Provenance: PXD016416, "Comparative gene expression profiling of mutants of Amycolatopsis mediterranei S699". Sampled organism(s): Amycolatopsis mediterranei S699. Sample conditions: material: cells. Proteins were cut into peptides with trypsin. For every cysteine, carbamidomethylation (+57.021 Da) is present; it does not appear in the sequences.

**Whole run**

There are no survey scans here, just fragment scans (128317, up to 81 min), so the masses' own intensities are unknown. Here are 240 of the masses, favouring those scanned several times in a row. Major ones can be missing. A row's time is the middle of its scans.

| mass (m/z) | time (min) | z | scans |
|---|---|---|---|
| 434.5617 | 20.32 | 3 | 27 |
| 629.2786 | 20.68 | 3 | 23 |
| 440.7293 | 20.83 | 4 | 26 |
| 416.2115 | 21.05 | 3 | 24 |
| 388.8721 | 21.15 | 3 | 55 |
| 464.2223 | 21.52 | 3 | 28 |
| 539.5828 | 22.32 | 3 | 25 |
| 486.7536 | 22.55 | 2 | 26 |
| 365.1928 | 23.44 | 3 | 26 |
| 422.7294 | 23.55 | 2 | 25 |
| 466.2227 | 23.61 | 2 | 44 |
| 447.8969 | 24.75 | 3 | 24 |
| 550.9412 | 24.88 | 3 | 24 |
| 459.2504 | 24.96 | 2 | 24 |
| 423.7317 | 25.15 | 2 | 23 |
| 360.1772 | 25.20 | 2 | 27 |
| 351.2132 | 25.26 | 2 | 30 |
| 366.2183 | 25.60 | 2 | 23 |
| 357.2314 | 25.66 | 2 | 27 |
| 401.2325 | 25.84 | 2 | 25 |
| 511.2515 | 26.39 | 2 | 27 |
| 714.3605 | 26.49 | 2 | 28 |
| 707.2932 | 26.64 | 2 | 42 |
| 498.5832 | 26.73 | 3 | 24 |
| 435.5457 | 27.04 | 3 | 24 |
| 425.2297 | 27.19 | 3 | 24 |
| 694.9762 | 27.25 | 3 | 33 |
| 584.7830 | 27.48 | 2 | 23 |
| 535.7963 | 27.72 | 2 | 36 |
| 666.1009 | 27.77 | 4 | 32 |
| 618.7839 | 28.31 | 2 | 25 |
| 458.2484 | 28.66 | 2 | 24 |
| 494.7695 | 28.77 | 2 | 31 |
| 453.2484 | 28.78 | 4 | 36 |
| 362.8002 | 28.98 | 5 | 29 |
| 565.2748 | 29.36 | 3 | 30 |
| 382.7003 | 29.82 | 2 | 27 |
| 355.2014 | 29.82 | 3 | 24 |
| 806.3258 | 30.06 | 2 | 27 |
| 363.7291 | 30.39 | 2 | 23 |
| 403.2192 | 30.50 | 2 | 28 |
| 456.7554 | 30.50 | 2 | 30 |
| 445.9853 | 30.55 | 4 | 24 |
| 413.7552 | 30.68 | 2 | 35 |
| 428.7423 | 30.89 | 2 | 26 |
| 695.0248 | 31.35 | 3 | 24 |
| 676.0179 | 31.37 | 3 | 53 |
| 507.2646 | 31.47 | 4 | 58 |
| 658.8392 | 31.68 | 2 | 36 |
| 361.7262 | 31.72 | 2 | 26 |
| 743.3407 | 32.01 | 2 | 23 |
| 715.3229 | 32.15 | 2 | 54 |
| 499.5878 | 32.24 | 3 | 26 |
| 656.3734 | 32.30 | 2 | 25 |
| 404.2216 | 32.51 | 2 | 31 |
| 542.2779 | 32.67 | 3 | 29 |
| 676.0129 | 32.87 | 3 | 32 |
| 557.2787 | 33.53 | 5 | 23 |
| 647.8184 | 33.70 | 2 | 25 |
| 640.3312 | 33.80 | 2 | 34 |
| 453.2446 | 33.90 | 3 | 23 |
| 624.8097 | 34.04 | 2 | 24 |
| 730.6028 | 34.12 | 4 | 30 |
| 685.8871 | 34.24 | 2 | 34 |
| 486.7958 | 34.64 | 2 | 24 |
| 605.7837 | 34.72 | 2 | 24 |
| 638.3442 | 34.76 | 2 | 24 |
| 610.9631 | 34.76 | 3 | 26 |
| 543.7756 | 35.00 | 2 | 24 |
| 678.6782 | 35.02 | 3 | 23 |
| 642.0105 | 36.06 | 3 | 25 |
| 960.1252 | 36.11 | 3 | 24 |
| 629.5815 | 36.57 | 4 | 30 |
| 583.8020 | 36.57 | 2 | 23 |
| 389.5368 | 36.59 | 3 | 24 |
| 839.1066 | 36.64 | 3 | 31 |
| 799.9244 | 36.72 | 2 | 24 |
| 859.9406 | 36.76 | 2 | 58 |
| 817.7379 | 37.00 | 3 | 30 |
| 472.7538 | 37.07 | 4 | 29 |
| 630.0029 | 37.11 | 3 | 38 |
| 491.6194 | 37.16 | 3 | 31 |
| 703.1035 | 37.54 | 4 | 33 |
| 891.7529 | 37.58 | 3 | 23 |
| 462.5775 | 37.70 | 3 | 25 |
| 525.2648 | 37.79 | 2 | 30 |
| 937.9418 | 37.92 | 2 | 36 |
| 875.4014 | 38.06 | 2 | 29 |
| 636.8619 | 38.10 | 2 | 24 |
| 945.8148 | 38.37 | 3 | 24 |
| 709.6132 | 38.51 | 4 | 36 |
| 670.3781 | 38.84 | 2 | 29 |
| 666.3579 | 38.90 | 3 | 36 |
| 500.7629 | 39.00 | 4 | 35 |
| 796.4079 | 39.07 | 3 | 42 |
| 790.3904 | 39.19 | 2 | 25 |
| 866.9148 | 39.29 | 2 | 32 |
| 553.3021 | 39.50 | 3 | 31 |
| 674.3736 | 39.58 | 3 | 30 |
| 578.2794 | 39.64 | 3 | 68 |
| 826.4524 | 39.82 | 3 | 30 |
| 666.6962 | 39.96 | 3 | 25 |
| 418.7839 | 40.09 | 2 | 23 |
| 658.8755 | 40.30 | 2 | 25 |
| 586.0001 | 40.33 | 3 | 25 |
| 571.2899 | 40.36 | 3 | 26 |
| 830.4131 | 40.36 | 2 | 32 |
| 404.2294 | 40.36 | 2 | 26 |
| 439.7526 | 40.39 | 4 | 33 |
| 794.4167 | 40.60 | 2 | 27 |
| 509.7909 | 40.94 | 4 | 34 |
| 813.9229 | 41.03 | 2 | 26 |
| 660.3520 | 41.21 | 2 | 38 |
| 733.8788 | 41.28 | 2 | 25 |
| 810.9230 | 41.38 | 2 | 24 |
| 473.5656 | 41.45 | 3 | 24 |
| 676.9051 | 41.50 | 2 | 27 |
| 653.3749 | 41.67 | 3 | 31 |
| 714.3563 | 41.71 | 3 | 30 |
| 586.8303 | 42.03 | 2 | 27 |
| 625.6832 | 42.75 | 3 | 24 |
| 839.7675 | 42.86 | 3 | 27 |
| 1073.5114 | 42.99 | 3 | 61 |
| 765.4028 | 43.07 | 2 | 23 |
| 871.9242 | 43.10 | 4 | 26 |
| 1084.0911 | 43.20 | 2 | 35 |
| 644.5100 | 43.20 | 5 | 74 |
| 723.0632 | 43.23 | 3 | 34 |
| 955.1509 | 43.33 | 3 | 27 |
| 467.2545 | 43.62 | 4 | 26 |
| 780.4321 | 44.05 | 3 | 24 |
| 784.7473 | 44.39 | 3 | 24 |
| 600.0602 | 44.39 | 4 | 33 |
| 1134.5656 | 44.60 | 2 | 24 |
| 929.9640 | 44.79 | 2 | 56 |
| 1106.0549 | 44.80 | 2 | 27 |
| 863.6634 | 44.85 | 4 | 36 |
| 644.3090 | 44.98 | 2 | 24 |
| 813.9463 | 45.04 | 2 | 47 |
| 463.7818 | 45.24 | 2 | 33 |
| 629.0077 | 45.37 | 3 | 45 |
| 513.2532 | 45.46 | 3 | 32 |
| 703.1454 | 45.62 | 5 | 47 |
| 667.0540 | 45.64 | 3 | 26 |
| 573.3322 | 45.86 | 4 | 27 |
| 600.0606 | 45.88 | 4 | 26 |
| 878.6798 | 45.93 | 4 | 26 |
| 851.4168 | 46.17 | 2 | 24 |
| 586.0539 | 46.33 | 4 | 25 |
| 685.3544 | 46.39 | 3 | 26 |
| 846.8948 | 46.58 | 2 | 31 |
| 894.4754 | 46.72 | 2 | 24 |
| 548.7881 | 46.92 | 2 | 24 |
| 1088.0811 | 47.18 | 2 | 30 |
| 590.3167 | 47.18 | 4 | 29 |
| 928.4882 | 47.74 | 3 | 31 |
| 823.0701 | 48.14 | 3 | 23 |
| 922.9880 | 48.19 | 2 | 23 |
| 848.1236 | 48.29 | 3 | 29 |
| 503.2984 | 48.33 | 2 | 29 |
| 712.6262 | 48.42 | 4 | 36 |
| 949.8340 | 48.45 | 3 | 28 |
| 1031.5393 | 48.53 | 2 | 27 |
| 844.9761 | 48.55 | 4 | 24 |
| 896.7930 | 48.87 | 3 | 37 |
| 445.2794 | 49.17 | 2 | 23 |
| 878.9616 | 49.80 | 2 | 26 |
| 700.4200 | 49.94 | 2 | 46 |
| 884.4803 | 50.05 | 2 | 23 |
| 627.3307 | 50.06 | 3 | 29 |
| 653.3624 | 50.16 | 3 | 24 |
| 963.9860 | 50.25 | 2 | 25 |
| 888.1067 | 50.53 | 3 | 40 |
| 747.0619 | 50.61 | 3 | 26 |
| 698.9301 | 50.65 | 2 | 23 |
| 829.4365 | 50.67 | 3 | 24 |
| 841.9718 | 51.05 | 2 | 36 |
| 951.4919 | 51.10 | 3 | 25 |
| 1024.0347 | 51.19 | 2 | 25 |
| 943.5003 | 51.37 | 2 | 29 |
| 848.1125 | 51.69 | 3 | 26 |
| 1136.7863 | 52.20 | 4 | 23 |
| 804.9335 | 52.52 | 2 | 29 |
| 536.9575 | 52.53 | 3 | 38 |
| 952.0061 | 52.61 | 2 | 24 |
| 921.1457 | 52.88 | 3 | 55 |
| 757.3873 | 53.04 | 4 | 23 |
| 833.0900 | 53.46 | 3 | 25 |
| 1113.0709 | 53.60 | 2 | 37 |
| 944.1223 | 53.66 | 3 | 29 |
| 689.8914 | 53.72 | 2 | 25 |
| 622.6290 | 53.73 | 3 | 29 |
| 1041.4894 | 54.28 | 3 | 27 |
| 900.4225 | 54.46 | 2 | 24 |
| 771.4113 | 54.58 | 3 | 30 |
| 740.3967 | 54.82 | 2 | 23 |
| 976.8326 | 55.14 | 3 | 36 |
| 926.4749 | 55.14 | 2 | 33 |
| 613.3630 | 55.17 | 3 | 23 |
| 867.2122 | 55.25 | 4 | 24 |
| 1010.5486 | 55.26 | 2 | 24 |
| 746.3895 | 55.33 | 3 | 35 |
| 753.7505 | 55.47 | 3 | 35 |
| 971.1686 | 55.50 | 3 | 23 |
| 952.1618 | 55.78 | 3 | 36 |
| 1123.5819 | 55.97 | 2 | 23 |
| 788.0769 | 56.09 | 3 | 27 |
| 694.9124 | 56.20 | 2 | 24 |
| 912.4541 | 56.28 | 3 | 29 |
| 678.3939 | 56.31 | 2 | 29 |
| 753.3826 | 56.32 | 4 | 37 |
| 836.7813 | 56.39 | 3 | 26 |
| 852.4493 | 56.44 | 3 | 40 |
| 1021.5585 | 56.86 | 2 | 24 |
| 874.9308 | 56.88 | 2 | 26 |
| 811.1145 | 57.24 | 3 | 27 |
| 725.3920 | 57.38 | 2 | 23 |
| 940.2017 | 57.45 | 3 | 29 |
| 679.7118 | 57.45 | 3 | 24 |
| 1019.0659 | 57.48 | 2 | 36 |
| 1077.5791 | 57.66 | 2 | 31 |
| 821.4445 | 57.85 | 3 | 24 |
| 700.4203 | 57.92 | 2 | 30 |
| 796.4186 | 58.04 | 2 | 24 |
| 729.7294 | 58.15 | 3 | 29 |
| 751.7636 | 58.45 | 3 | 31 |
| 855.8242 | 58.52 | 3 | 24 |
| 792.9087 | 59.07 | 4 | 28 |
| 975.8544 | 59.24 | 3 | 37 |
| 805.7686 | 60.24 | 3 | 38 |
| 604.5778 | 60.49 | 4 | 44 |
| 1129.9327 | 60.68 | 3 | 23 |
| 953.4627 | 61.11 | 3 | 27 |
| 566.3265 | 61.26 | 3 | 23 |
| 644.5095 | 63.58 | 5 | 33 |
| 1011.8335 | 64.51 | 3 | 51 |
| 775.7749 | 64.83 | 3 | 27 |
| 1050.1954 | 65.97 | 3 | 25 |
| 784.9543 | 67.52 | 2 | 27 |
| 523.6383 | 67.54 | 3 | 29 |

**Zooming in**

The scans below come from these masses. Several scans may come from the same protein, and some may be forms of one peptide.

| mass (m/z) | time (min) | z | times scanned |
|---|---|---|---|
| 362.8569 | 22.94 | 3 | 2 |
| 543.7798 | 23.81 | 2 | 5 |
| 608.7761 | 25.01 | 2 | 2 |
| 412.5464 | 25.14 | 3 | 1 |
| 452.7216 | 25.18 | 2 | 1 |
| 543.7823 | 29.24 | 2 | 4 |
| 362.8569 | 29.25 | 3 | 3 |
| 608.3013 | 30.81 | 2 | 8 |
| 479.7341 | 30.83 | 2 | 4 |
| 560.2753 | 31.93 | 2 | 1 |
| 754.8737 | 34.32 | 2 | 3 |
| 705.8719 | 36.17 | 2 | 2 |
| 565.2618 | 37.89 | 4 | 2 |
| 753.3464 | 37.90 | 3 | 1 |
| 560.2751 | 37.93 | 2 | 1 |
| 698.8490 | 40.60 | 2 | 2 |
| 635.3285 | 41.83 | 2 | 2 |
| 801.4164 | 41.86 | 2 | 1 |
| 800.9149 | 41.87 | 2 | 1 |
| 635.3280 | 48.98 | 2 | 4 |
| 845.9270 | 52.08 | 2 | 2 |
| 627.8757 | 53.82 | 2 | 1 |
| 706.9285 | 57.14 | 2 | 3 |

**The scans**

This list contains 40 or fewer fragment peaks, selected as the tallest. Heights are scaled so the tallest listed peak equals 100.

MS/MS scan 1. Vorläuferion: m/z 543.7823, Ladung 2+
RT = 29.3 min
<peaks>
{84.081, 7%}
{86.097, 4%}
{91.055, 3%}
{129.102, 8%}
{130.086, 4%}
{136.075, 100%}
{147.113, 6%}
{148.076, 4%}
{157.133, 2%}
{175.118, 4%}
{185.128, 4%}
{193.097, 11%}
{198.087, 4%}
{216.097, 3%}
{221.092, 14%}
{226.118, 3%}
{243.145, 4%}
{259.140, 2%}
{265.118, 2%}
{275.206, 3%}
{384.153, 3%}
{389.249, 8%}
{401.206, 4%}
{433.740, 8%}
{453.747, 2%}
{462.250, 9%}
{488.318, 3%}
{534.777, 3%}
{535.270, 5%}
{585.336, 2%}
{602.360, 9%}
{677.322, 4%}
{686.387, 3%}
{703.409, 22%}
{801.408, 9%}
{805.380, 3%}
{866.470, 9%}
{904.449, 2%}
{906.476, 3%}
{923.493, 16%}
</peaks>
Matched peaks:
  84.081 imm(K-NH3)
  129.102 y1-H2O
  130.086 y1-NH3
  136.075 imm(Y)
  147.113 y1
  193.097 a2
  198.087 TN-H2O internal
  216.097 TN internal
  221.092 b2
  243.145 NK internal
  265.118 YT internal
  275.206 y2
  384.153 b3
  389.249 y3
  433.740 y7^2
  462.250 y8^2
  488.318 y4
  534.777 p-H2O^2
  535.270 p-NH3^2
  585.336 y5-NH3
  602.360 y5
  686.387 y6-NH3
  703.409 y6
  866.470 y7
  923.493 y8
Top hit: YGYTNVNKK (secure)
Protein: Ykud domain-containing protein (RAM_02320, A0A9R0NQX6)

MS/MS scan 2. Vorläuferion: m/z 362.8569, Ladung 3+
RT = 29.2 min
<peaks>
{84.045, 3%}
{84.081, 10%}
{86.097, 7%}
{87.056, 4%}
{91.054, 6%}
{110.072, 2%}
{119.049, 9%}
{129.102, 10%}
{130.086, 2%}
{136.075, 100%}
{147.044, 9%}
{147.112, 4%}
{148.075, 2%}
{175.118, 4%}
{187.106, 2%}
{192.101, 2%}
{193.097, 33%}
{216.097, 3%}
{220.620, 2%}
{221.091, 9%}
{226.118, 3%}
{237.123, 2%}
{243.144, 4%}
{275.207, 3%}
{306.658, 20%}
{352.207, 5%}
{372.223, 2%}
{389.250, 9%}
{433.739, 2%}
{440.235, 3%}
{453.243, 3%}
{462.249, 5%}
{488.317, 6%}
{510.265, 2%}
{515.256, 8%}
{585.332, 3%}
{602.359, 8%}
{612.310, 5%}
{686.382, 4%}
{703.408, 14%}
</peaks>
The same neutral mass as scan 1, at another charge and at about the same time. Shared peaks include that scan's y1, y2, y3, y4, y5, y6, y7^2 and y8^2.
Matched peaks:
  84.081 imm(K-NH3)
  87.056 imm(N)
  129.102 y1-H2O
  130.086 y1-NH3
  136.075 imm(Y)
  147.112 y1
  193.097 a2
  216.097 TN internal
  221.091 b2
  243.144 NK internal
  275.207 y2
  352.207 y6^2
  372.223 y3-NH3
  389.250 y3
  433.739 y7^2
  453.243 y8-H2O^2
  462.249 y8^2
  488.317 y4
  585.332 y5-NH3
  602.359 y5
  686.382 y6-NH3
  703.408 y6
Top hit: YGYTNVNKK (secure)
Protein: Ykud domain-containing protein (RAM_02320, A0A9R0NQX6)

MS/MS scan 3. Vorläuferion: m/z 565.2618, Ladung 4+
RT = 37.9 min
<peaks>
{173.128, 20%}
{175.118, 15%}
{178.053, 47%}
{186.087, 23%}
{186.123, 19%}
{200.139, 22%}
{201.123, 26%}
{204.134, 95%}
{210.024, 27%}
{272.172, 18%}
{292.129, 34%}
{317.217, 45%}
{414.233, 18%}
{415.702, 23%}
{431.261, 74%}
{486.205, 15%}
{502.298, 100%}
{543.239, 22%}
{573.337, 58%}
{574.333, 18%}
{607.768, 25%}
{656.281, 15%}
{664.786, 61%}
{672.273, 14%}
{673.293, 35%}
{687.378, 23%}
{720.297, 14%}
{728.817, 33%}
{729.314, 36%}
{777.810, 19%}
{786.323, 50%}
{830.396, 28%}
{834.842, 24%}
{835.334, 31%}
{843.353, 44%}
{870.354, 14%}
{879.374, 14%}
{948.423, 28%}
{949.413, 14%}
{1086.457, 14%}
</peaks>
Matched peaks:
  186.087 NA internal
  186.123 y2-H2O
  204.134 y2
  317.217 y3
  414.233 y4-NH3
  431.261 y4
  486.205 b4
  502.298 y5
  543.239 b5
  573.337 y6
  607.768 b10^2
  656.281 b11-NH3^2
  664.786 b11^2
  672.273 b6
  687.378 y7
  720.297 b12-NH3^2
  728.817 b12^2
  729.314 b12^2 iso1
  777.810 b13-NH3^2
  786.323 b13^2
  834.842 b14-NH3^2
  835.334 b7
  843.353 b14^2
  870.354 b15-NH3^2
  948.423 b8
Top hit: FSNHGEYIHENQDNAANIGK (secure)
Protein: Ykud domain-containing protein (RAM_02320, A0A9R0NQX6)

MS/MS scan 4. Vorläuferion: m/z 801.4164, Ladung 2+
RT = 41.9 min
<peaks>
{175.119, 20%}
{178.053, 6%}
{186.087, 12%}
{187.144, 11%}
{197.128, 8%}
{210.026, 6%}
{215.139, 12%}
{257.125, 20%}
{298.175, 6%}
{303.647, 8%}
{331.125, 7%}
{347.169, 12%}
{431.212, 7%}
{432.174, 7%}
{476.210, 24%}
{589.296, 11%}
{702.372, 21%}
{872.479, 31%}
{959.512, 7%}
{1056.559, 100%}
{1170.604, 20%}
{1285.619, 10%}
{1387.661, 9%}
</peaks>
Matched peaks:
  175.119 y1
  187.144 a2
  197.128 b2-H2O
  215.139 b2
  298.175 b3-H2O
  331.125 TDN internal
  347.169 y3
  431.212 b4
  432.174 TTDN internal
  476.210 y4
  589.296 y5
  702.372 y6
  872.479 y8
  959.512 y9
  1056.559 y10
  1170.604 y11
  1285.619 y12
Top hit: ITTDNPSGLLIEGDR selected as M+1 (secure)
Protein: Sensor-like histidine kinase SenX3 (RAM_02360, A0A9R0U5W1)

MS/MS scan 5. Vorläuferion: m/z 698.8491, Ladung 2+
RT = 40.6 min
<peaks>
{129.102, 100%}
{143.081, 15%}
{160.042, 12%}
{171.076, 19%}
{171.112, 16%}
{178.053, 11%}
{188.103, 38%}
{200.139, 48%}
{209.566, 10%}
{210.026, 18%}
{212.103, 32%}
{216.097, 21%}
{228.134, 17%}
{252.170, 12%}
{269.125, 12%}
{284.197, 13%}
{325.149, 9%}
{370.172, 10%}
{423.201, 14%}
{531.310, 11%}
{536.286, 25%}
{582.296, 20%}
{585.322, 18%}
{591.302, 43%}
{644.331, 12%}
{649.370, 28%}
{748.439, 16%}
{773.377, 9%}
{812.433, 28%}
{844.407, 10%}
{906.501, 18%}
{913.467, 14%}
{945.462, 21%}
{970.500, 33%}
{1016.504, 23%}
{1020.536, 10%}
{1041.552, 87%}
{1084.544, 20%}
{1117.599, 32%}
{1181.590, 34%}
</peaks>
Matched peaks:
  188.103 a2
  216.097 b2
  269.125 PNG internal
  370.172 TPNG internal
  423.201 y3
  536.286 y4
  582.296 y10-H2O^2
  591.302 y10^2
  649.370 y5
  812.433 y6
  906.501 y8-CH4SO
  970.500 y8
  1084.544 y9
  1117.599 y10-CH4SO
  1181.590 y10
Top hit: NTPNGTYIIM[Oxidation]TR (secure)
Protein: Ykud domain-containing protein (RAM_02320, A0A9R0NQX6)

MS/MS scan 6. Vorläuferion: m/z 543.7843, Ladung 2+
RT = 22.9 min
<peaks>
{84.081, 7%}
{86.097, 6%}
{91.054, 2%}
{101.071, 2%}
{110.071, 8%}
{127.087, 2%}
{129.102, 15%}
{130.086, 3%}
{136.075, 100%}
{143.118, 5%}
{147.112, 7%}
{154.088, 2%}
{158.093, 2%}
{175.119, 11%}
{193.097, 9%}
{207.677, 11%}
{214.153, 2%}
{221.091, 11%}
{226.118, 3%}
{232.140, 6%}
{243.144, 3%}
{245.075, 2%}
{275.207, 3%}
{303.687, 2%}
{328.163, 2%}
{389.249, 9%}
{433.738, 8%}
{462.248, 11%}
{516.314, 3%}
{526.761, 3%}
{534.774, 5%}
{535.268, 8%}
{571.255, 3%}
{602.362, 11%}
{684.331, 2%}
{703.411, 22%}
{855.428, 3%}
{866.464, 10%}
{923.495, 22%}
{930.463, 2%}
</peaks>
Same precursor as scan 1, but 6 min earlier. The peaks in common include that scan's y2, y3, y5, y6, y7, y7^2, y8 and y8^2.
Matched peaks:
  84.081 imm(K-NH3)
  129.102 y1-H2O
  130.086 y1-NH3
  136.075 imm(Y)
  147.112 y1
  193.097 a2
  221.091 b2
  243.144 NK internal
  275.207 y2
  328.163 NVN internal
  389.249 y3
  433.738 y7^2
  462.248 y8^2
  534.774 p-H2O^2
  535.268 p-NH3^2
  602.362 y5
  703.411 y6
  866.464 y7
  923.495 y8
Top hit: YGYTNVNKK (secure)
Protein: Ykud domain-containing protein (RAM_02320, A0A9R0NQX6)

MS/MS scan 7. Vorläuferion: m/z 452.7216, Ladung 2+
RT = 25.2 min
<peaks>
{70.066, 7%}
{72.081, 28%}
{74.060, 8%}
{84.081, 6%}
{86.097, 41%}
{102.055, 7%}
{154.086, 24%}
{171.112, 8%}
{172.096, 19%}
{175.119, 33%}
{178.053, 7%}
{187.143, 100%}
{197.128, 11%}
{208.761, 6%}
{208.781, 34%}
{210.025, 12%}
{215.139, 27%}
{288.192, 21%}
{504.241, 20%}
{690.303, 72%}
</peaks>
Matched peaks:
  74.060 a1
  86.097 imm(L/I)
  102.055 imm(E)
  175.119 y1
  187.143 a2
  197.128 b2-H2O
  215.139 b2
  504.241 y4
  690.303 y6
Top hit: TLADEAER (probable)
Protein: LuxR family transcriptional regulator fused with ATPase domain (RAM_38420, A0A9R0UCR9)

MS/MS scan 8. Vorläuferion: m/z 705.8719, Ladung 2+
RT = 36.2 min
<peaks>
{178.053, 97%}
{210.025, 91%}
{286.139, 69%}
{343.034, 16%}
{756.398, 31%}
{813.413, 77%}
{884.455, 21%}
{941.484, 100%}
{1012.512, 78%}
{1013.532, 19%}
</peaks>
Matched peaks:
  286.139 b3
  756.398 y8
  813.413 y9
  884.455 y10
  941.484 y11
  1012.512 y12
Top hit: LGDLAGAGPAAAEAAR (probable)
Protein: LuxR family transcriptional regulator fused with ATPase domain (RAM_38420, A0A9R0UCR9)

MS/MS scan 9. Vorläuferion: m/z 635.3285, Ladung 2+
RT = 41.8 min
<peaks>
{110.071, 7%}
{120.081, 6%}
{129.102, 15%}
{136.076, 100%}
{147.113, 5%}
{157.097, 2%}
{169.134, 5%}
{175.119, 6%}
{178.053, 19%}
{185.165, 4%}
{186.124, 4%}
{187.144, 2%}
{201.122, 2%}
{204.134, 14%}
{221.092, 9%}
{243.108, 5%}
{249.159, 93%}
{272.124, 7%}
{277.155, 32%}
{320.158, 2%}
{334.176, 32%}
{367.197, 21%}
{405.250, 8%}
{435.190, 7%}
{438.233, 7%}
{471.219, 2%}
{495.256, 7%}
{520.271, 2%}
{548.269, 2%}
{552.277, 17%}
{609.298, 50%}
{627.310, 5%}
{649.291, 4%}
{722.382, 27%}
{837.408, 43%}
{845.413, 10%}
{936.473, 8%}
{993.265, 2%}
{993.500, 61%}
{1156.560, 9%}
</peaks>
Matched peaks:
  129.102 y1-H2O
  136.076 imm(Y)
  147.113 y1
  157.097 GV internal
  186.124 y2-H2O
  204.134 y2
  221.092 YG internal
  243.108 GGGA internal
  249.159 a2
  272.124 GVD internal
  277.155 b2
  320.158 YGV internal
  334.176 b3
  367.197 y3
  435.190 YGVD internal
  438.233 y4
  495.256 y5
  548.269 b5
  552.277 y6
  609.298 y7
  722.382 y8
  837.408 y9
  936.473 y10
  993.500 y11
  1156.560 y12
Top hit: LYGVDLGGGAYGK (secure)
Protein: Ykud domain-containing protein (RAM_02320, A0A9R0NQX6)

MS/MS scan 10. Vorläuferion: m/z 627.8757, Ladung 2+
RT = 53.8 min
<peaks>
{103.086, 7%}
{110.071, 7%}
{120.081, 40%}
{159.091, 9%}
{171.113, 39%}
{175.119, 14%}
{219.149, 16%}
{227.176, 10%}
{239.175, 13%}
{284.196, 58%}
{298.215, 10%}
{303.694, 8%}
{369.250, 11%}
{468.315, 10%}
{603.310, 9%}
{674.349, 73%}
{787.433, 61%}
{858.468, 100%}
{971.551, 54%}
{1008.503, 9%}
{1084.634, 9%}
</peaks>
Matched peaks:
  171.113 b2
  175.119 y1
  227.176 LL internal
  284.196 b3
  298.215 ALL internal
  369.250 ALLA internal
  468.315 b5
  603.310 y5
  674.349 y6
  787.433 y7
  858.468 y8
  971.551 y9
  1084.634 y10
Top hit: VALLALAELADR (secure)
Protein: TetR family transcriptional regulator (RAM_42150, A0A9R0P640)

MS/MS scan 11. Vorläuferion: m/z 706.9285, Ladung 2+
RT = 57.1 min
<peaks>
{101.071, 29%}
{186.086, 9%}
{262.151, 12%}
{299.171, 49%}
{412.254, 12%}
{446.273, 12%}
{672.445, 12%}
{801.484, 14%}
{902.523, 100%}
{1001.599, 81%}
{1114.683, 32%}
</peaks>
Matched peaks:
  101.071 imm(Q)
  186.086 GQ internal
  262.151 y2
  299.171 b3
  412.254 b4
  446.273 y4
  672.445 y6
  801.484 y7
  902.523 y8
  1001.599 y9
  1114.683 y10
Top hit: LGQLVTELIALSR (secure)
Protein: Sensor-like histidine kinase SenX3 (RAM_02360, A0A9R0U5W1)

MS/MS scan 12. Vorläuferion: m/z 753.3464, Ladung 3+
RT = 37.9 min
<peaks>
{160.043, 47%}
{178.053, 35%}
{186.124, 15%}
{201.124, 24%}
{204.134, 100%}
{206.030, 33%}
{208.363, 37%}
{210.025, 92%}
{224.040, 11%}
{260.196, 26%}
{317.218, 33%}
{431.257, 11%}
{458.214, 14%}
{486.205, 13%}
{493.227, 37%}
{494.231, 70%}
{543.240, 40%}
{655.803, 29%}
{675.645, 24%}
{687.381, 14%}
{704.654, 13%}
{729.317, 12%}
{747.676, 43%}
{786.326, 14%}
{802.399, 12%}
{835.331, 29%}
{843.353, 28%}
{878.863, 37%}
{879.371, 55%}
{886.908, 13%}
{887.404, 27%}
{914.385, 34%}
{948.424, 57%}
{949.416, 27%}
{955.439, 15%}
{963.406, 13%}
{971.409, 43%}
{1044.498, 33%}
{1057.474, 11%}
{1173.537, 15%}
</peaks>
The same neutral mass as scan 3, at another charge and at about the same time. Shared peaks include that scan's b7, b8, b13^2, b14^2, y2, y3, y4 and y7.
Matched peaks:
  186.124 y2-H2O
  204.134 y2
  317.218 y3
  431.257 y4
  458.214 a4
  486.205 b4
  494.231 IHEN internal
  543.240 b5
  655.803 y12^2
  687.381 y7
  747.676 p-NH3^3
  786.326 b13^2
  802.399 y8
  835.331 b7
  843.353 b14^2
  878.863 b15^2
  879.371 b15^2 iso1
  886.908 y16^2
  887.404 y16^2 iso1
  914.385 b16^2
  948.424 b8
  955.439 y17^2
  971.409 b17^2
  1044.498 y10
  1173.537 y11
Top hit: FSNHGEYIHENQDNAANIGK (secure)
Protein: Ykud domain-containing protein (RAM_02320, A0A9R0NQX6)

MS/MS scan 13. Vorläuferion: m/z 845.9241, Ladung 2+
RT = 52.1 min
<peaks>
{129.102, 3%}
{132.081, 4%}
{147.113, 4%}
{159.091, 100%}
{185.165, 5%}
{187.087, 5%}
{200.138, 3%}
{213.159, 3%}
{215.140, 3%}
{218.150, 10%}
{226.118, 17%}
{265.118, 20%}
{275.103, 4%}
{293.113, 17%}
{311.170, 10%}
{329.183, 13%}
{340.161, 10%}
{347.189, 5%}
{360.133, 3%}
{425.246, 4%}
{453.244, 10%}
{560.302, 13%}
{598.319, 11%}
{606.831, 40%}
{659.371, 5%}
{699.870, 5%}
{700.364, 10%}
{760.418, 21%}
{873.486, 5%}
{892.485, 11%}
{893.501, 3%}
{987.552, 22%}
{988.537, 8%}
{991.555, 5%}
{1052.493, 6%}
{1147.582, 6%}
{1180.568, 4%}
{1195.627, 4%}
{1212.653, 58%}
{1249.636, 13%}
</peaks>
Matched peaks:
  129.102 y1-H2O
  147.113 y1
  159.091 imm(W)
  200.138 y2-H2O
  215.140 IT internal
  218.150 y2
  226.118 PQ internal
  265.118 a2
  275.103 b2-H2O
  293.113 b2
  329.183 y3-H2O
  340.161 PQN internal
  347.189 y3
  453.244 PQNI internal
  560.302 y5
  598.319 y11-NH3^2
  606.831 y11^2
  659.371 y6
  699.870 y12^2
  760.418 y7
  987.552 y9
  1195.627 y11-NH3
  1212.653 y11
Top hit: EYWPQNITVNVEAK (secure)
Protein: Ykud domain-containing protein (RAM_02320, A0A9R0NQX6)

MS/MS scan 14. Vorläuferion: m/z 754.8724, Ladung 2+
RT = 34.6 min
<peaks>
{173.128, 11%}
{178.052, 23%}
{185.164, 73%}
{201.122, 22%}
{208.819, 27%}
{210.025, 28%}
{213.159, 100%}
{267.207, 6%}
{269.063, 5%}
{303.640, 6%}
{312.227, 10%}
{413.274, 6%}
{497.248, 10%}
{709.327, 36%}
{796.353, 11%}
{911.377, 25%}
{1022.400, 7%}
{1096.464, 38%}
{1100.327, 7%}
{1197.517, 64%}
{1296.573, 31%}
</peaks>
Matched peaks:
  173.128 VT-CO internal
  185.164 a2
  201.122 VT internal
  213.159 b2
  312.227 b3
  413.274 b4
  497.248 y5
  709.327 y7
  796.353 y8
  911.377 y9
  1022.400 y10-NH3
  1096.464 y11
  1197.517 y12
  1296.573 y13
Top hit: LVVTGQDSPDHGGNL (secure)
Protein: Sensor-like histidine kinase SenX3 (RAM_02360, A0A9R0U5W1)

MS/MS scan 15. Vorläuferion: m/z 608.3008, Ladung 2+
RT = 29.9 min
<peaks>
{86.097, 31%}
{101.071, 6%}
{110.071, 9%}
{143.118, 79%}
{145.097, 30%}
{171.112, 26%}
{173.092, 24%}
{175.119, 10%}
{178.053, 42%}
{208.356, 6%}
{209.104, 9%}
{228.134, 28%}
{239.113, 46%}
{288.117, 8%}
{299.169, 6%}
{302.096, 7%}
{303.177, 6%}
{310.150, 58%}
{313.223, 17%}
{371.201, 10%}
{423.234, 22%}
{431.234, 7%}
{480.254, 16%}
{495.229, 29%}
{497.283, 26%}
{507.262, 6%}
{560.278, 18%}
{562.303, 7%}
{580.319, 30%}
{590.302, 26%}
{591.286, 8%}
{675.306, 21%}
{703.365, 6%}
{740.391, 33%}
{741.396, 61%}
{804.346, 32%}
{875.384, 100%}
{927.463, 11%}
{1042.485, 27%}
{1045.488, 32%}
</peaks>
Matched peaks:
  86.097 imm(L/I)
  101.071 imm(Q)
  143.118 a2
  171.112 b2
  175.119 y1
  228.134 b3
  303.177 y2
  431.234 y3
  560.278 y4
  675.306 y5
  804.346 y6
  875.384 y7
  1045.488 y9
Top hit: GIGIAEDEQQR (secure)
Protein: Sensor-like histidine kinase SenX3 (RAM_02360, A0A9R0U5W1)

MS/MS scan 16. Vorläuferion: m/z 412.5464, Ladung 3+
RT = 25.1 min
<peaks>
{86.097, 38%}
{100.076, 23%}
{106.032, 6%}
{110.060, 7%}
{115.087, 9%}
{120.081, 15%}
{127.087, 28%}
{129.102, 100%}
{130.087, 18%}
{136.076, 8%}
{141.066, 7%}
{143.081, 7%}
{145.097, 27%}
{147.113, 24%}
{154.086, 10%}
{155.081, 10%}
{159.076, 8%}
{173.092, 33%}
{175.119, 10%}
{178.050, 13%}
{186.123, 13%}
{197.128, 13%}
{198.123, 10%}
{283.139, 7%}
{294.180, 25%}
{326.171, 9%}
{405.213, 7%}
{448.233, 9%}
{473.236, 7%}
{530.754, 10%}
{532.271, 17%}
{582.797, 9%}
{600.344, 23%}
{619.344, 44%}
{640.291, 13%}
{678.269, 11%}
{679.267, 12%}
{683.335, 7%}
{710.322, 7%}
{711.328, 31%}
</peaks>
Matched peaks:
  120.081 imm(F)
  129.102 y1-H2O
  130.087 y1-NH3
  145.097 a2
  147.113 y1
  155.081 b2-H2O
  173.092 b2
  294.180 y2
  326.171 PVE internal
  405.213 y3-H2O
  473.236 PVEF internal
  532.271 y10^2
  582.797 y11^2
  619.344 y5
Top hit: ATGSDGKPVEFK (probable)
Protein: Ykud domain-containing protein (RAM_02320, A0A9R0NQX6)

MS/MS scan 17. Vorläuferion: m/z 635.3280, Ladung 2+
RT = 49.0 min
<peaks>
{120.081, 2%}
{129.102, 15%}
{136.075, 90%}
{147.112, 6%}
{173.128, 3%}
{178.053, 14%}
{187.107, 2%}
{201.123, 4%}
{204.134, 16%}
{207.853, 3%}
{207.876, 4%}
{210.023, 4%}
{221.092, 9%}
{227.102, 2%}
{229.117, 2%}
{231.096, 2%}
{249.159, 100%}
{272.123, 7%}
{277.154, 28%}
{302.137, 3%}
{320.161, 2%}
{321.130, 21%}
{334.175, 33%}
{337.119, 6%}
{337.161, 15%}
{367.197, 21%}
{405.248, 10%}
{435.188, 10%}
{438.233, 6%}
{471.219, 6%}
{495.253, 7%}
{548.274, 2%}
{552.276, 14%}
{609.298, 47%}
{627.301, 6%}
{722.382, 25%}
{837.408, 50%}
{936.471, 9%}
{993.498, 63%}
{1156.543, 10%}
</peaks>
Same precursor as scan 9, but 7 min later. The peaks in common include scan 9's y4, y5, y6, y7, y8, y9, y10 and y11.
Matched peaks:
  129.102 y1-H2O
  136.075 imm(Y)
  147.112 y1
  187.107 y2-NH3
  201.123 DL-CO internal
  204.134 y2
  221.092 YG internal
  229.117 DL internal
  249.159 a2
  272.123 GVD internal
  277.154 b2
  320.161 YGV internal
  334.175 b3
  367.197 y3
  435.188 YGVD internal
  438.233 y4
  495.253 y5
  548.274 b5
  552.276 y6
  609.298 y7
  722.382 y8
  837.408 y9
  936.471 y10
  993.498 y11
Top hit: LYGVDLGGGAYGK (secure)
Protein: Ykud domain-containing protein (RAM_02320, A0A9R0NQX6)

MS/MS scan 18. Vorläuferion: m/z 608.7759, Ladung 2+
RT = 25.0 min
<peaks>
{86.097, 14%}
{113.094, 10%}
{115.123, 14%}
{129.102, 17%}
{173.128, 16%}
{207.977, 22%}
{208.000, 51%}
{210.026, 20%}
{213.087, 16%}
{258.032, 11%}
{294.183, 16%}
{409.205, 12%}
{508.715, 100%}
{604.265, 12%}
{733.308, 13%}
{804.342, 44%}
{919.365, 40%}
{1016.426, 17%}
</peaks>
Matched peaks:
  86.097 imm(L/I)
  173.128 a2
  213.087 PD internal
  508.715 y9^2
  604.265 y5
  733.308 y6
  804.342 y7
  919.365 y8
  1016.426 y9
Top hit: LSPDAEDQADR (secure)
Protein: LuxR family transcriptional regulator fused with ATPase domain (RAM_38420, A0A9R0UCR9)

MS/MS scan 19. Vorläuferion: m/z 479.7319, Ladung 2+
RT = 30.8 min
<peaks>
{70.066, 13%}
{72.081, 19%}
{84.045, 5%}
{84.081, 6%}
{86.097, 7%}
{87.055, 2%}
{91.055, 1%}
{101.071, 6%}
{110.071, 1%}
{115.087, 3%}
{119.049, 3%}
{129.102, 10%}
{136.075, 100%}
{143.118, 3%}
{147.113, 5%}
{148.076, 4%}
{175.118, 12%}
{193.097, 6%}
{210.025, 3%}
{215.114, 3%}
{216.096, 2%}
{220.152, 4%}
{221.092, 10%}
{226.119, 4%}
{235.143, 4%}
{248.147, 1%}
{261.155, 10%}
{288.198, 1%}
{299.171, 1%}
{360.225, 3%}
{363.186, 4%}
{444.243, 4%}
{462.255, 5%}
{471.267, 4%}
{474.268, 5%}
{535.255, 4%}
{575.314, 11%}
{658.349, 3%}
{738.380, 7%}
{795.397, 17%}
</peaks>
Compared with scan 2, this peptide measures about 128.10 Da lighter. Shared peaks include scan 2's b2 and y1. Shifted by that mass: that scan's y3 to 261.155 (y2 here), y4 to 360.225 (y3 here), y5 to 474.268 (y4 here), y6 to 575.314 (y5 here).
Matched peaks:
  72.081 imm(V)
  84.081 imm(K-NH3)
  87.055 imm(N)
  129.102 y1-H2O
  136.075 imm(Y)
  147.113 y1
  193.097 a2
  216.096 TN internal
  221.092 b2
  261.155 y2
  360.225 y3
  474.268 y4
  575.314 y5
  738.380 y6
  795.397 y7
Top hit: YGYTNVNK (probable)
Protein: Ykud domain-containing protein (RAM_02320, A0A9R0NQX6)

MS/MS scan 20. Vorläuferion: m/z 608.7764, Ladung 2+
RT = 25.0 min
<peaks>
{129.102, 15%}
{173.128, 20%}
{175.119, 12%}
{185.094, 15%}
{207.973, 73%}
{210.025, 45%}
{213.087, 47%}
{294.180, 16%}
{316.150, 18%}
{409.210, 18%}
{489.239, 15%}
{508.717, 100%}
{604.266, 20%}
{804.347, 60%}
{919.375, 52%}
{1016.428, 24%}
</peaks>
The same precursor as scan 18 and at about the same time. Shared peaks include scan 18's y5, y7, y8, y9 and y9^2.
Matched peaks:
  173.128 a2
  175.119 y1
  213.087 PD internal
  489.239 y4
  508.717 y9^2
  604.266 y5
  804.347 y7
  919.375 y8
  1016.428 y9
Top hit: LSPDAEDQADR (secure)
Protein: LuxR family transcriptional regulator fused with ATPase domain (RAM_38420, A0A9R0UCR9)

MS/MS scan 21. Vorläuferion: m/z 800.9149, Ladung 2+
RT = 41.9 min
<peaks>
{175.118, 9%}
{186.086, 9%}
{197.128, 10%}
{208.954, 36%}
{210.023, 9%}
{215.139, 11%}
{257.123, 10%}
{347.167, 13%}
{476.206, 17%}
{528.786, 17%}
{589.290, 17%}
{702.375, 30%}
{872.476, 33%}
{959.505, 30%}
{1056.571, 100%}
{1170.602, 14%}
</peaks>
Matched peaks:
  175.118 y1
  197.128 b2-H2O
  215.139 b2
  347.167 y3
  476.206 y4
  528.786 y10^2
  589.290 y5
  702.375 y6
  872.476 y8
  959.505 y9
  1056.571 y10
  1170.602 y11
Top hit: ITTDNPSGLLIEGDR (secure)
Protein: Sensor-like histidine kinase SenX3 (RAM_02360, A0A9R0U5W1)

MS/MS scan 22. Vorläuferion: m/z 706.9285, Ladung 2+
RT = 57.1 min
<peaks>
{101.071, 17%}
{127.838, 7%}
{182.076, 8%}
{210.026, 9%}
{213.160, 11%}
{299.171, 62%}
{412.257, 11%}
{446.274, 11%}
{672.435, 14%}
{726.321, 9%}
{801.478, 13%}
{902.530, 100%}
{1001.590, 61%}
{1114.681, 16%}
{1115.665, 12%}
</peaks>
Same precursor as scan 11 and at about the same time. The peaks in common include scan 11's b3, b4, y4, y6, y7, y8, y9 and y10.
Matched peaks:
  101.071 imm(Q)
  213.160 LV internal
  299.171 b3
  412.257 b4
  446.274 y4
  672.435 y6
  801.478 y7
  902.530 y8
  1001.590 y9
  1114.681 y10
Top hit: LGQLVTELIALSR (secure)
Protein: Sensor-like histidine kinase SenX3 (RAM_02360, A0A9R0U5W1)

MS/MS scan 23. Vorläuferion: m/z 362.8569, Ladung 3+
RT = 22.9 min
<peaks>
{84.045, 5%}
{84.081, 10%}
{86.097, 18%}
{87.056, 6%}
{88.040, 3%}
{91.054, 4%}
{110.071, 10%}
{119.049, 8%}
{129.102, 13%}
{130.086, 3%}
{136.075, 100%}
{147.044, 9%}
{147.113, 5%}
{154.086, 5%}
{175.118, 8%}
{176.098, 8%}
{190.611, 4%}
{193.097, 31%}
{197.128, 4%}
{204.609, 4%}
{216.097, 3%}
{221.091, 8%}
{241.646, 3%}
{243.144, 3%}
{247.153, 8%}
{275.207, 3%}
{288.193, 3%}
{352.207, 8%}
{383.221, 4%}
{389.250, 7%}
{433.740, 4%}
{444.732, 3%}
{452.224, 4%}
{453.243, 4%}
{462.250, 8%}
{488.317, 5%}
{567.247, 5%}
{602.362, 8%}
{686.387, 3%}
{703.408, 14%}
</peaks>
Same precursor as scan 2, but 6 min earlier. Shared peaks include scan 2's y2, y3, y4, y5, y6, y6^2, y7^2 and y8^2.
Matched peaks:
  84.081 imm(K-NH3)
  87.056 imm(N)
  129.102 y1-H2O
  130.086 y1-NH3
  136.075 imm(Y)
  147.113 y1
  193.097 a2
  216.097 TN internal
  221.091 b2
  243.144 NK internal
  275.207 y2
  352.207 y6^2
  389.250 y3
  433.740 y7^2
  453.243 y8-H2O^2
  462.250 y8^2
  488.317 y4
  602.362 y5
  686.387 y6-NH3
  703.408 y6
Top hit: YGYTNVNKK (secure)
Protein: Ykud domain-containing protein (RAM_02320, A0A9R0NQX6)

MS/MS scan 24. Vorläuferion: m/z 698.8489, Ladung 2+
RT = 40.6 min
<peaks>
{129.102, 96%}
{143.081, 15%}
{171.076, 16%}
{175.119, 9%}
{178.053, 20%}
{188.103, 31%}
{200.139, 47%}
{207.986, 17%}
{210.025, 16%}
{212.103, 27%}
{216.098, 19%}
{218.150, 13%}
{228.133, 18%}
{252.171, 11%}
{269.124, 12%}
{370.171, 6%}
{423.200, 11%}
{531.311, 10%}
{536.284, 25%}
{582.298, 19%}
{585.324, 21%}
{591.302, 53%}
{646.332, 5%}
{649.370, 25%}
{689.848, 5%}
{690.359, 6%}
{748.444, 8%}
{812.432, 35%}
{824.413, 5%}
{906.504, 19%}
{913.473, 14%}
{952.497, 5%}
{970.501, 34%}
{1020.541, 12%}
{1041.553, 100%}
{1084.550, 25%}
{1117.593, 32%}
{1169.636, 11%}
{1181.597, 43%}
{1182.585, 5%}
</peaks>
The same precursor as scan 5 and at about the same time. Shared peaks include that scan's y3, y4, y5, y6, y8, y9, y10 and y10^2.
Matched peaks:
  175.119 y1
  188.103 a2
  216.098 b2
  269.124 PNG internal
  370.171 TPNG internal
  423.200 y3
  536.284 y4
  582.298 y10-H2O^2
  591.302 y10^2
  649.370 y5
  689.848 p-H2O^2
  812.432 y6
  906.504 y8-CH4SO
  913.473 y7
  952.497 y8-H2O
  970.501 y8
  1020.541 y9-CH4SO
  1084.550 y9
  1117.593 y10-CH4SO
  1181.597 y10
Top hit: NTPNGTYIIM[Oxidation]TR (secure)
Protein: Ykud domain-containing protein (RAM_02320, A0A9R0NQX6)

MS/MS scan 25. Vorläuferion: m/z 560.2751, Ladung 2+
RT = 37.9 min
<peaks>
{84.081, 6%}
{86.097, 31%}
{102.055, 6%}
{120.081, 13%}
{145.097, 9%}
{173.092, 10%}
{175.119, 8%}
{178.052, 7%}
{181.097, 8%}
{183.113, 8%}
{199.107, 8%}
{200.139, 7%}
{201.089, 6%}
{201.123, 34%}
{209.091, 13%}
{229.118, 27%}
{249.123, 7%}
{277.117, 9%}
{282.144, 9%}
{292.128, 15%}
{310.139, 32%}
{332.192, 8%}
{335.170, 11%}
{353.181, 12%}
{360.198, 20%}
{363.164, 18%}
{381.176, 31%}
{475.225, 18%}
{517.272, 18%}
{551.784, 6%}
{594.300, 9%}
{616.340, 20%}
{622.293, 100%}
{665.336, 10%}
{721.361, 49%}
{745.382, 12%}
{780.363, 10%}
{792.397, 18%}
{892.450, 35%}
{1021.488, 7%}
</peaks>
Matched peaks:
  102.055 a1
  120.081 imm(F)
  145.097 TA-CO internal
  173.092 TA internal
  175.119 y1
  199.107 a2
  209.091 b2-H2O
  310.139 b3-H2O
  360.198 y3
  381.176 b4-H2O
  475.225 y4
  622.293 y5
  721.361 y6
  792.397 y7
Top hit: EPTAVFDNAR (secure)
Protein: Ykud domain-containing protein (RAM_02320, A0A9R0NQX6)

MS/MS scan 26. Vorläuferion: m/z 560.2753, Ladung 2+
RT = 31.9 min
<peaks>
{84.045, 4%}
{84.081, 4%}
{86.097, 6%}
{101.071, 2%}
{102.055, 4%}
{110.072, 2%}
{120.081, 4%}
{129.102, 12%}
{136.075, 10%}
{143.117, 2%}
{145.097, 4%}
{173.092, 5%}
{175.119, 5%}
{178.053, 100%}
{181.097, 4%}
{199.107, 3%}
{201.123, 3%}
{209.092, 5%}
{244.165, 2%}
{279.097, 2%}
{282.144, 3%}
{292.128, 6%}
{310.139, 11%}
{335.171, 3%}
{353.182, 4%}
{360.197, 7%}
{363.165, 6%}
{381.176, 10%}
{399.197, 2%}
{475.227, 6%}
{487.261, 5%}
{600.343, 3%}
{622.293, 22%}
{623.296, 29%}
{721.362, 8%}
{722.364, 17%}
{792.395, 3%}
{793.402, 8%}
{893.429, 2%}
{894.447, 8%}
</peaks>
Same precursor as scan 25, but 6 min earlier. Recurring here: scan 25's y1, y3, y4, y5, y6 and y7.
Matched peaks:
  84.045 imm(E-H2O)
  102.055 a1
  120.081 imm(F)
  175.119 y1
  199.107 a2
  209.092 b2-H2O
  310.139 b3-H2O
  360.197 y3
  381.176 b4-H2O
  475.227 y4
  622.293 y5
  721.362 y6
  792.395 y7
Top hit: EPTAVFDNAR (secure)
Protein: Ykud domain-containing protein (RAM_02320, A0A9R0NQX6)

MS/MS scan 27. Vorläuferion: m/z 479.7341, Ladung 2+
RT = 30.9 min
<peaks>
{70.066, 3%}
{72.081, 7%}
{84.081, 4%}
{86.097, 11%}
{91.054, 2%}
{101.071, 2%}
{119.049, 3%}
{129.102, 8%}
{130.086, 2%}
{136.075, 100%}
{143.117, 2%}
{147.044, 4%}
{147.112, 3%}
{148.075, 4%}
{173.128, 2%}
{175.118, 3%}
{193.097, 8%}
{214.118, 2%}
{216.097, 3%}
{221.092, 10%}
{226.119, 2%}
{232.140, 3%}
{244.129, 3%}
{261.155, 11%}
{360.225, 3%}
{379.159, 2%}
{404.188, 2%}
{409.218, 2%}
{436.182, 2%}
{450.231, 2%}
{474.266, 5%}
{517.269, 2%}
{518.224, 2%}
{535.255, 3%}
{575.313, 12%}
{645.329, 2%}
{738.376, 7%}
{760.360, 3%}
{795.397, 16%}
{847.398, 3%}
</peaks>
The same precursor as scan 19 and at about the same time. Shared peaks include scan 19's b2, y1, y2, y3, y4, y5, y6 and y7.
Matched peaks:
  72.081 imm(V)
  84.081 imm(K-NH3)
  129.102 y1-H2O
  130.086 y1-NH3
  136.075 imm(Y)
  147.112 y1
  193.097 a2
  214.118 NV internal
  216.097 TN internal
  221.092 b2
  244.129 y2-NH3
  261.155 y2
  360.225 y3
  379.159 YTN internal
  436.182 GYTN internal
  474.266 y4
  575.313 y5
  738.376 y6
  795.397 y7
Top hit: YGYTNVNK (secure)
Protein: Ykud domain-containing protein (RAM_02320, A0A9R0NQX6)

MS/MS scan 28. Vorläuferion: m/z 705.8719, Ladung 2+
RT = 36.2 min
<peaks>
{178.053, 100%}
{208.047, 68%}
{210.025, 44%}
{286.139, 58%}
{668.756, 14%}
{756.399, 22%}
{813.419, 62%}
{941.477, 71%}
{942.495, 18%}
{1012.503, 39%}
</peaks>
The same precursor as scan 8 and at about the same time. Shared peaks include scan 8's b3, y8, y9 and y11.
Matched peaks:
  286.139 b3
  756.399 y8
  813.419 y9
  941.477 y11
Top hit: LGDLAGAGPAAAEAAR (probable)
Protein: LuxR family transcriptional regulator fused with ATPase domain (RAM_38420, A0A9R0UCR9)

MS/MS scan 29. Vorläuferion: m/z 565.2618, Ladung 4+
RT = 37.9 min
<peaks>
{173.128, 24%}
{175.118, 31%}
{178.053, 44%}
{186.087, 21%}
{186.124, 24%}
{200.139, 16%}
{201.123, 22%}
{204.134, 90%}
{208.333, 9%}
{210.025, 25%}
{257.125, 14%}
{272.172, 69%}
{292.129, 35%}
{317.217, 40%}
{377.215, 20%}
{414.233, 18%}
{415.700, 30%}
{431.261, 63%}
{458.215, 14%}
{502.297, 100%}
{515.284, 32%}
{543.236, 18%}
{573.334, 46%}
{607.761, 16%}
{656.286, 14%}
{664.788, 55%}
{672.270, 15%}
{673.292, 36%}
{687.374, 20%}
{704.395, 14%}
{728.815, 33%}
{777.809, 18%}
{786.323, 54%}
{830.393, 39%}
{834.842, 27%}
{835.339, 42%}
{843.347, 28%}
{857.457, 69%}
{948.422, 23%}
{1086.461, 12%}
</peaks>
The same precursor as scan 3 and at about the same time. Shared peaks include that scan's b13^2, b14^2, y2, y3, y4, y5, y6 and y7.
Matched peaks:
  186.087 NA internal
  186.124 y2-H2O
  204.134 y2
  257.125 NAA internal
  317.217 y3
  414.233 y4-NH3
  431.261 y4
  502.297 y5
  543.236 b5
  573.334 y6
  607.761 b10^2
  664.788 b11^2
  672.270 b6
  687.374 y7
  728.815 b12^2
  777.809 b13-NH3^2
  786.323 b13^2
  834.842 b14-NH3^2
  835.339 b7
  843.347 b14^2
  948.422 b8
Top hit: FSNHGEYIHENQDNAANIGK (secure)
Protein: Ykud domain-containing protein (RAM_02320, A0A9R0NQX6)

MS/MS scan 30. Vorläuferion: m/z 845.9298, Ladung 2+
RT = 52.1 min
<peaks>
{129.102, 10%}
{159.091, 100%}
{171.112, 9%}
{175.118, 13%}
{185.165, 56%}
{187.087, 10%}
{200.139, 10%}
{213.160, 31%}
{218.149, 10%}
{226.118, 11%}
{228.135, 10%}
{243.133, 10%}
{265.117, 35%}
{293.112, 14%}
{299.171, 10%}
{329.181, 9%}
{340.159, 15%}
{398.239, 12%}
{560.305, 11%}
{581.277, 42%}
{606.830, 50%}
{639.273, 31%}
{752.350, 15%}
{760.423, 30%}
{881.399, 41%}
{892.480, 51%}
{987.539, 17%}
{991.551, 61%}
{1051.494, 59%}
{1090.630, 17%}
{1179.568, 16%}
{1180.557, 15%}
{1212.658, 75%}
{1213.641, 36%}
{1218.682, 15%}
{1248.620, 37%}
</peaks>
Same precursor as scan 13 and at about the same time. Shared peaks include scan 13's b2, y2, y5, y7, y9, y11 and y11^2.
Matched peaks:
  129.102 y1-H2O
  159.091 imm(W)
  200.139 y2-H2O
  218.149 y2
  265.117 a2
  293.112 b2
  329.181 y3-H2O
  340.159 PQN internal
  560.305 y5
  606.830 y11^2
  760.423 y7
  987.539 y9
  1212.658 y11
Top hit: EYWPQNITVNVEAK (probable)
Protein: Ykud domain-containing protein (RAM_02320, A0A9R0NQX6)

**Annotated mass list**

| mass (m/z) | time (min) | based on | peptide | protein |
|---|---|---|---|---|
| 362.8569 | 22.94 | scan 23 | YGYTNVNKK | Ykud domain-containing protein (A0A9R0NQX6) |
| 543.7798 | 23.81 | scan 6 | YGYTNVNKK | Ykud domain-containing protein (A0A9R0NQX6) |
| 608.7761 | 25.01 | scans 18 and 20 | LSPDAEDQADR | LuxR family transcriptional regulator fused with ATPase domain (A0A9R0UCR9) |
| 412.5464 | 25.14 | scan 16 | ATGSDGKPVEFK | Ykud domain-containing protein (A0A9R0NQX6) |
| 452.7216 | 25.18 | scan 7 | TLADEAER | LuxR family transcriptional regulator fused with ATPase domain (A0A9R0UCR9) |
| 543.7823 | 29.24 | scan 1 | YGYTNVNKK | Ykud domain-containing protein (A0A9R0NQX6) |
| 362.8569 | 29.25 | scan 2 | YGYTNVNKK | Ykud domain-containing protein (A0A9R0NQX6) |
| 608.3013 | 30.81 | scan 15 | GIGIAEDEQQR | Sensor-like histidine kinase SenX3 (A0A9R0U5W1) |
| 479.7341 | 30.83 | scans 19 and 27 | YGYTNVNK | Ykud domain-containing protein (A0A9R0NQX6) |
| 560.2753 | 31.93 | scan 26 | EPTAVFDNAR | Ykud domain-containing protein (A0A9R0NQX6) |
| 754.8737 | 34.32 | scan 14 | LVVTGQDSPDHGGNL | Sensor-like histidine kinase SenX3 (A0A9R0U5W1) |
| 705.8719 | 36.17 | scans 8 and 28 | LGDLAGAGPAAAEAAR | LuxR family transcriptional regulator fused with ATPase domain (A0A9R0UCR9) |
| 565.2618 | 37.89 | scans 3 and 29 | FSNHGEYIHENQDNAANIGK | Ykud domain-containing protein (A0A9R0NQX6) |
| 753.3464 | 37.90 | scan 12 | FSNHGEYIHENQDNAANIGK | Ykud domain-containing protein (A0A9R0NQX6) |
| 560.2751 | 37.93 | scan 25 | EPTAVFDNAR | Ykud domain-containing protein (A0A9R0NQX6) |
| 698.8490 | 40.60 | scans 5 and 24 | NTPNGTYIIM[Oxidation]TR | Ykud domain-containing protein (A0A9R0NQX6) |
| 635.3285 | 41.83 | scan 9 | LYGVDLGGGAYGK | Ykud domain-containing protein (A0A9R0NQX6) |
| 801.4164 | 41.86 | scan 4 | ITTDNPSGLLIEGDR selected as M+1 | Sensor-like histidine kinase SenX3 (A0A9R0U5W1) |
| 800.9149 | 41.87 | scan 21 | ITTDNPSGLLIEGDR | Sensor-like histidine kinase SenX3 (A0A9R0U5W1) |
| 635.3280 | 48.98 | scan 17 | LYGVDLGGGAYGK | Ykud domain-containing protein (A0A9R0NQX6) |
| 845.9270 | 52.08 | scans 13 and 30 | EYWPQNITVNVEAK | Ykud domain-containing protein (A0A9R0NQX6) |
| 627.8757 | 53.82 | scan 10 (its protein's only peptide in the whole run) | VALLALAELADR | TetR family transcriptional regulator (A0A9R0P640) (rests on one peptide) |
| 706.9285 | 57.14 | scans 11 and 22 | LGQLVTELIALSR | Sensor-like histidine kinase SenX3 (A0A9R0U5W1) |

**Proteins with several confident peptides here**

- Scans 1, 2, 3, 5, 6, 9, 12, 13, 16, 17, 19, 23, 24, 25, 26, 27, 29 and 30: 8 peptides of Ykud domain-containing protein (RAM_02320, A0A9R0NQX6). These scans cover residues 119-130, 205-231, 280-310 and 315-334 of its 393 residues.
- Scans 4, 11, 14, 15, 21 and 22: 4 peptides of Sensor-like histidine kinase SenX3 (RAM_02360, A0A9R0U5W1). These scans cover residues 182-194, 231-245, 288-298 and 385-399 of its 399 residues.
- Scans 7, 8, 18, 20 and 28: 3 peptides of LuxR family transcriptional regulator fused with ATPase domain (RAM_38420, A0A9R0UCR9). These scans cover residues 391-401, 597-612 and 645-652 of its 899 residues.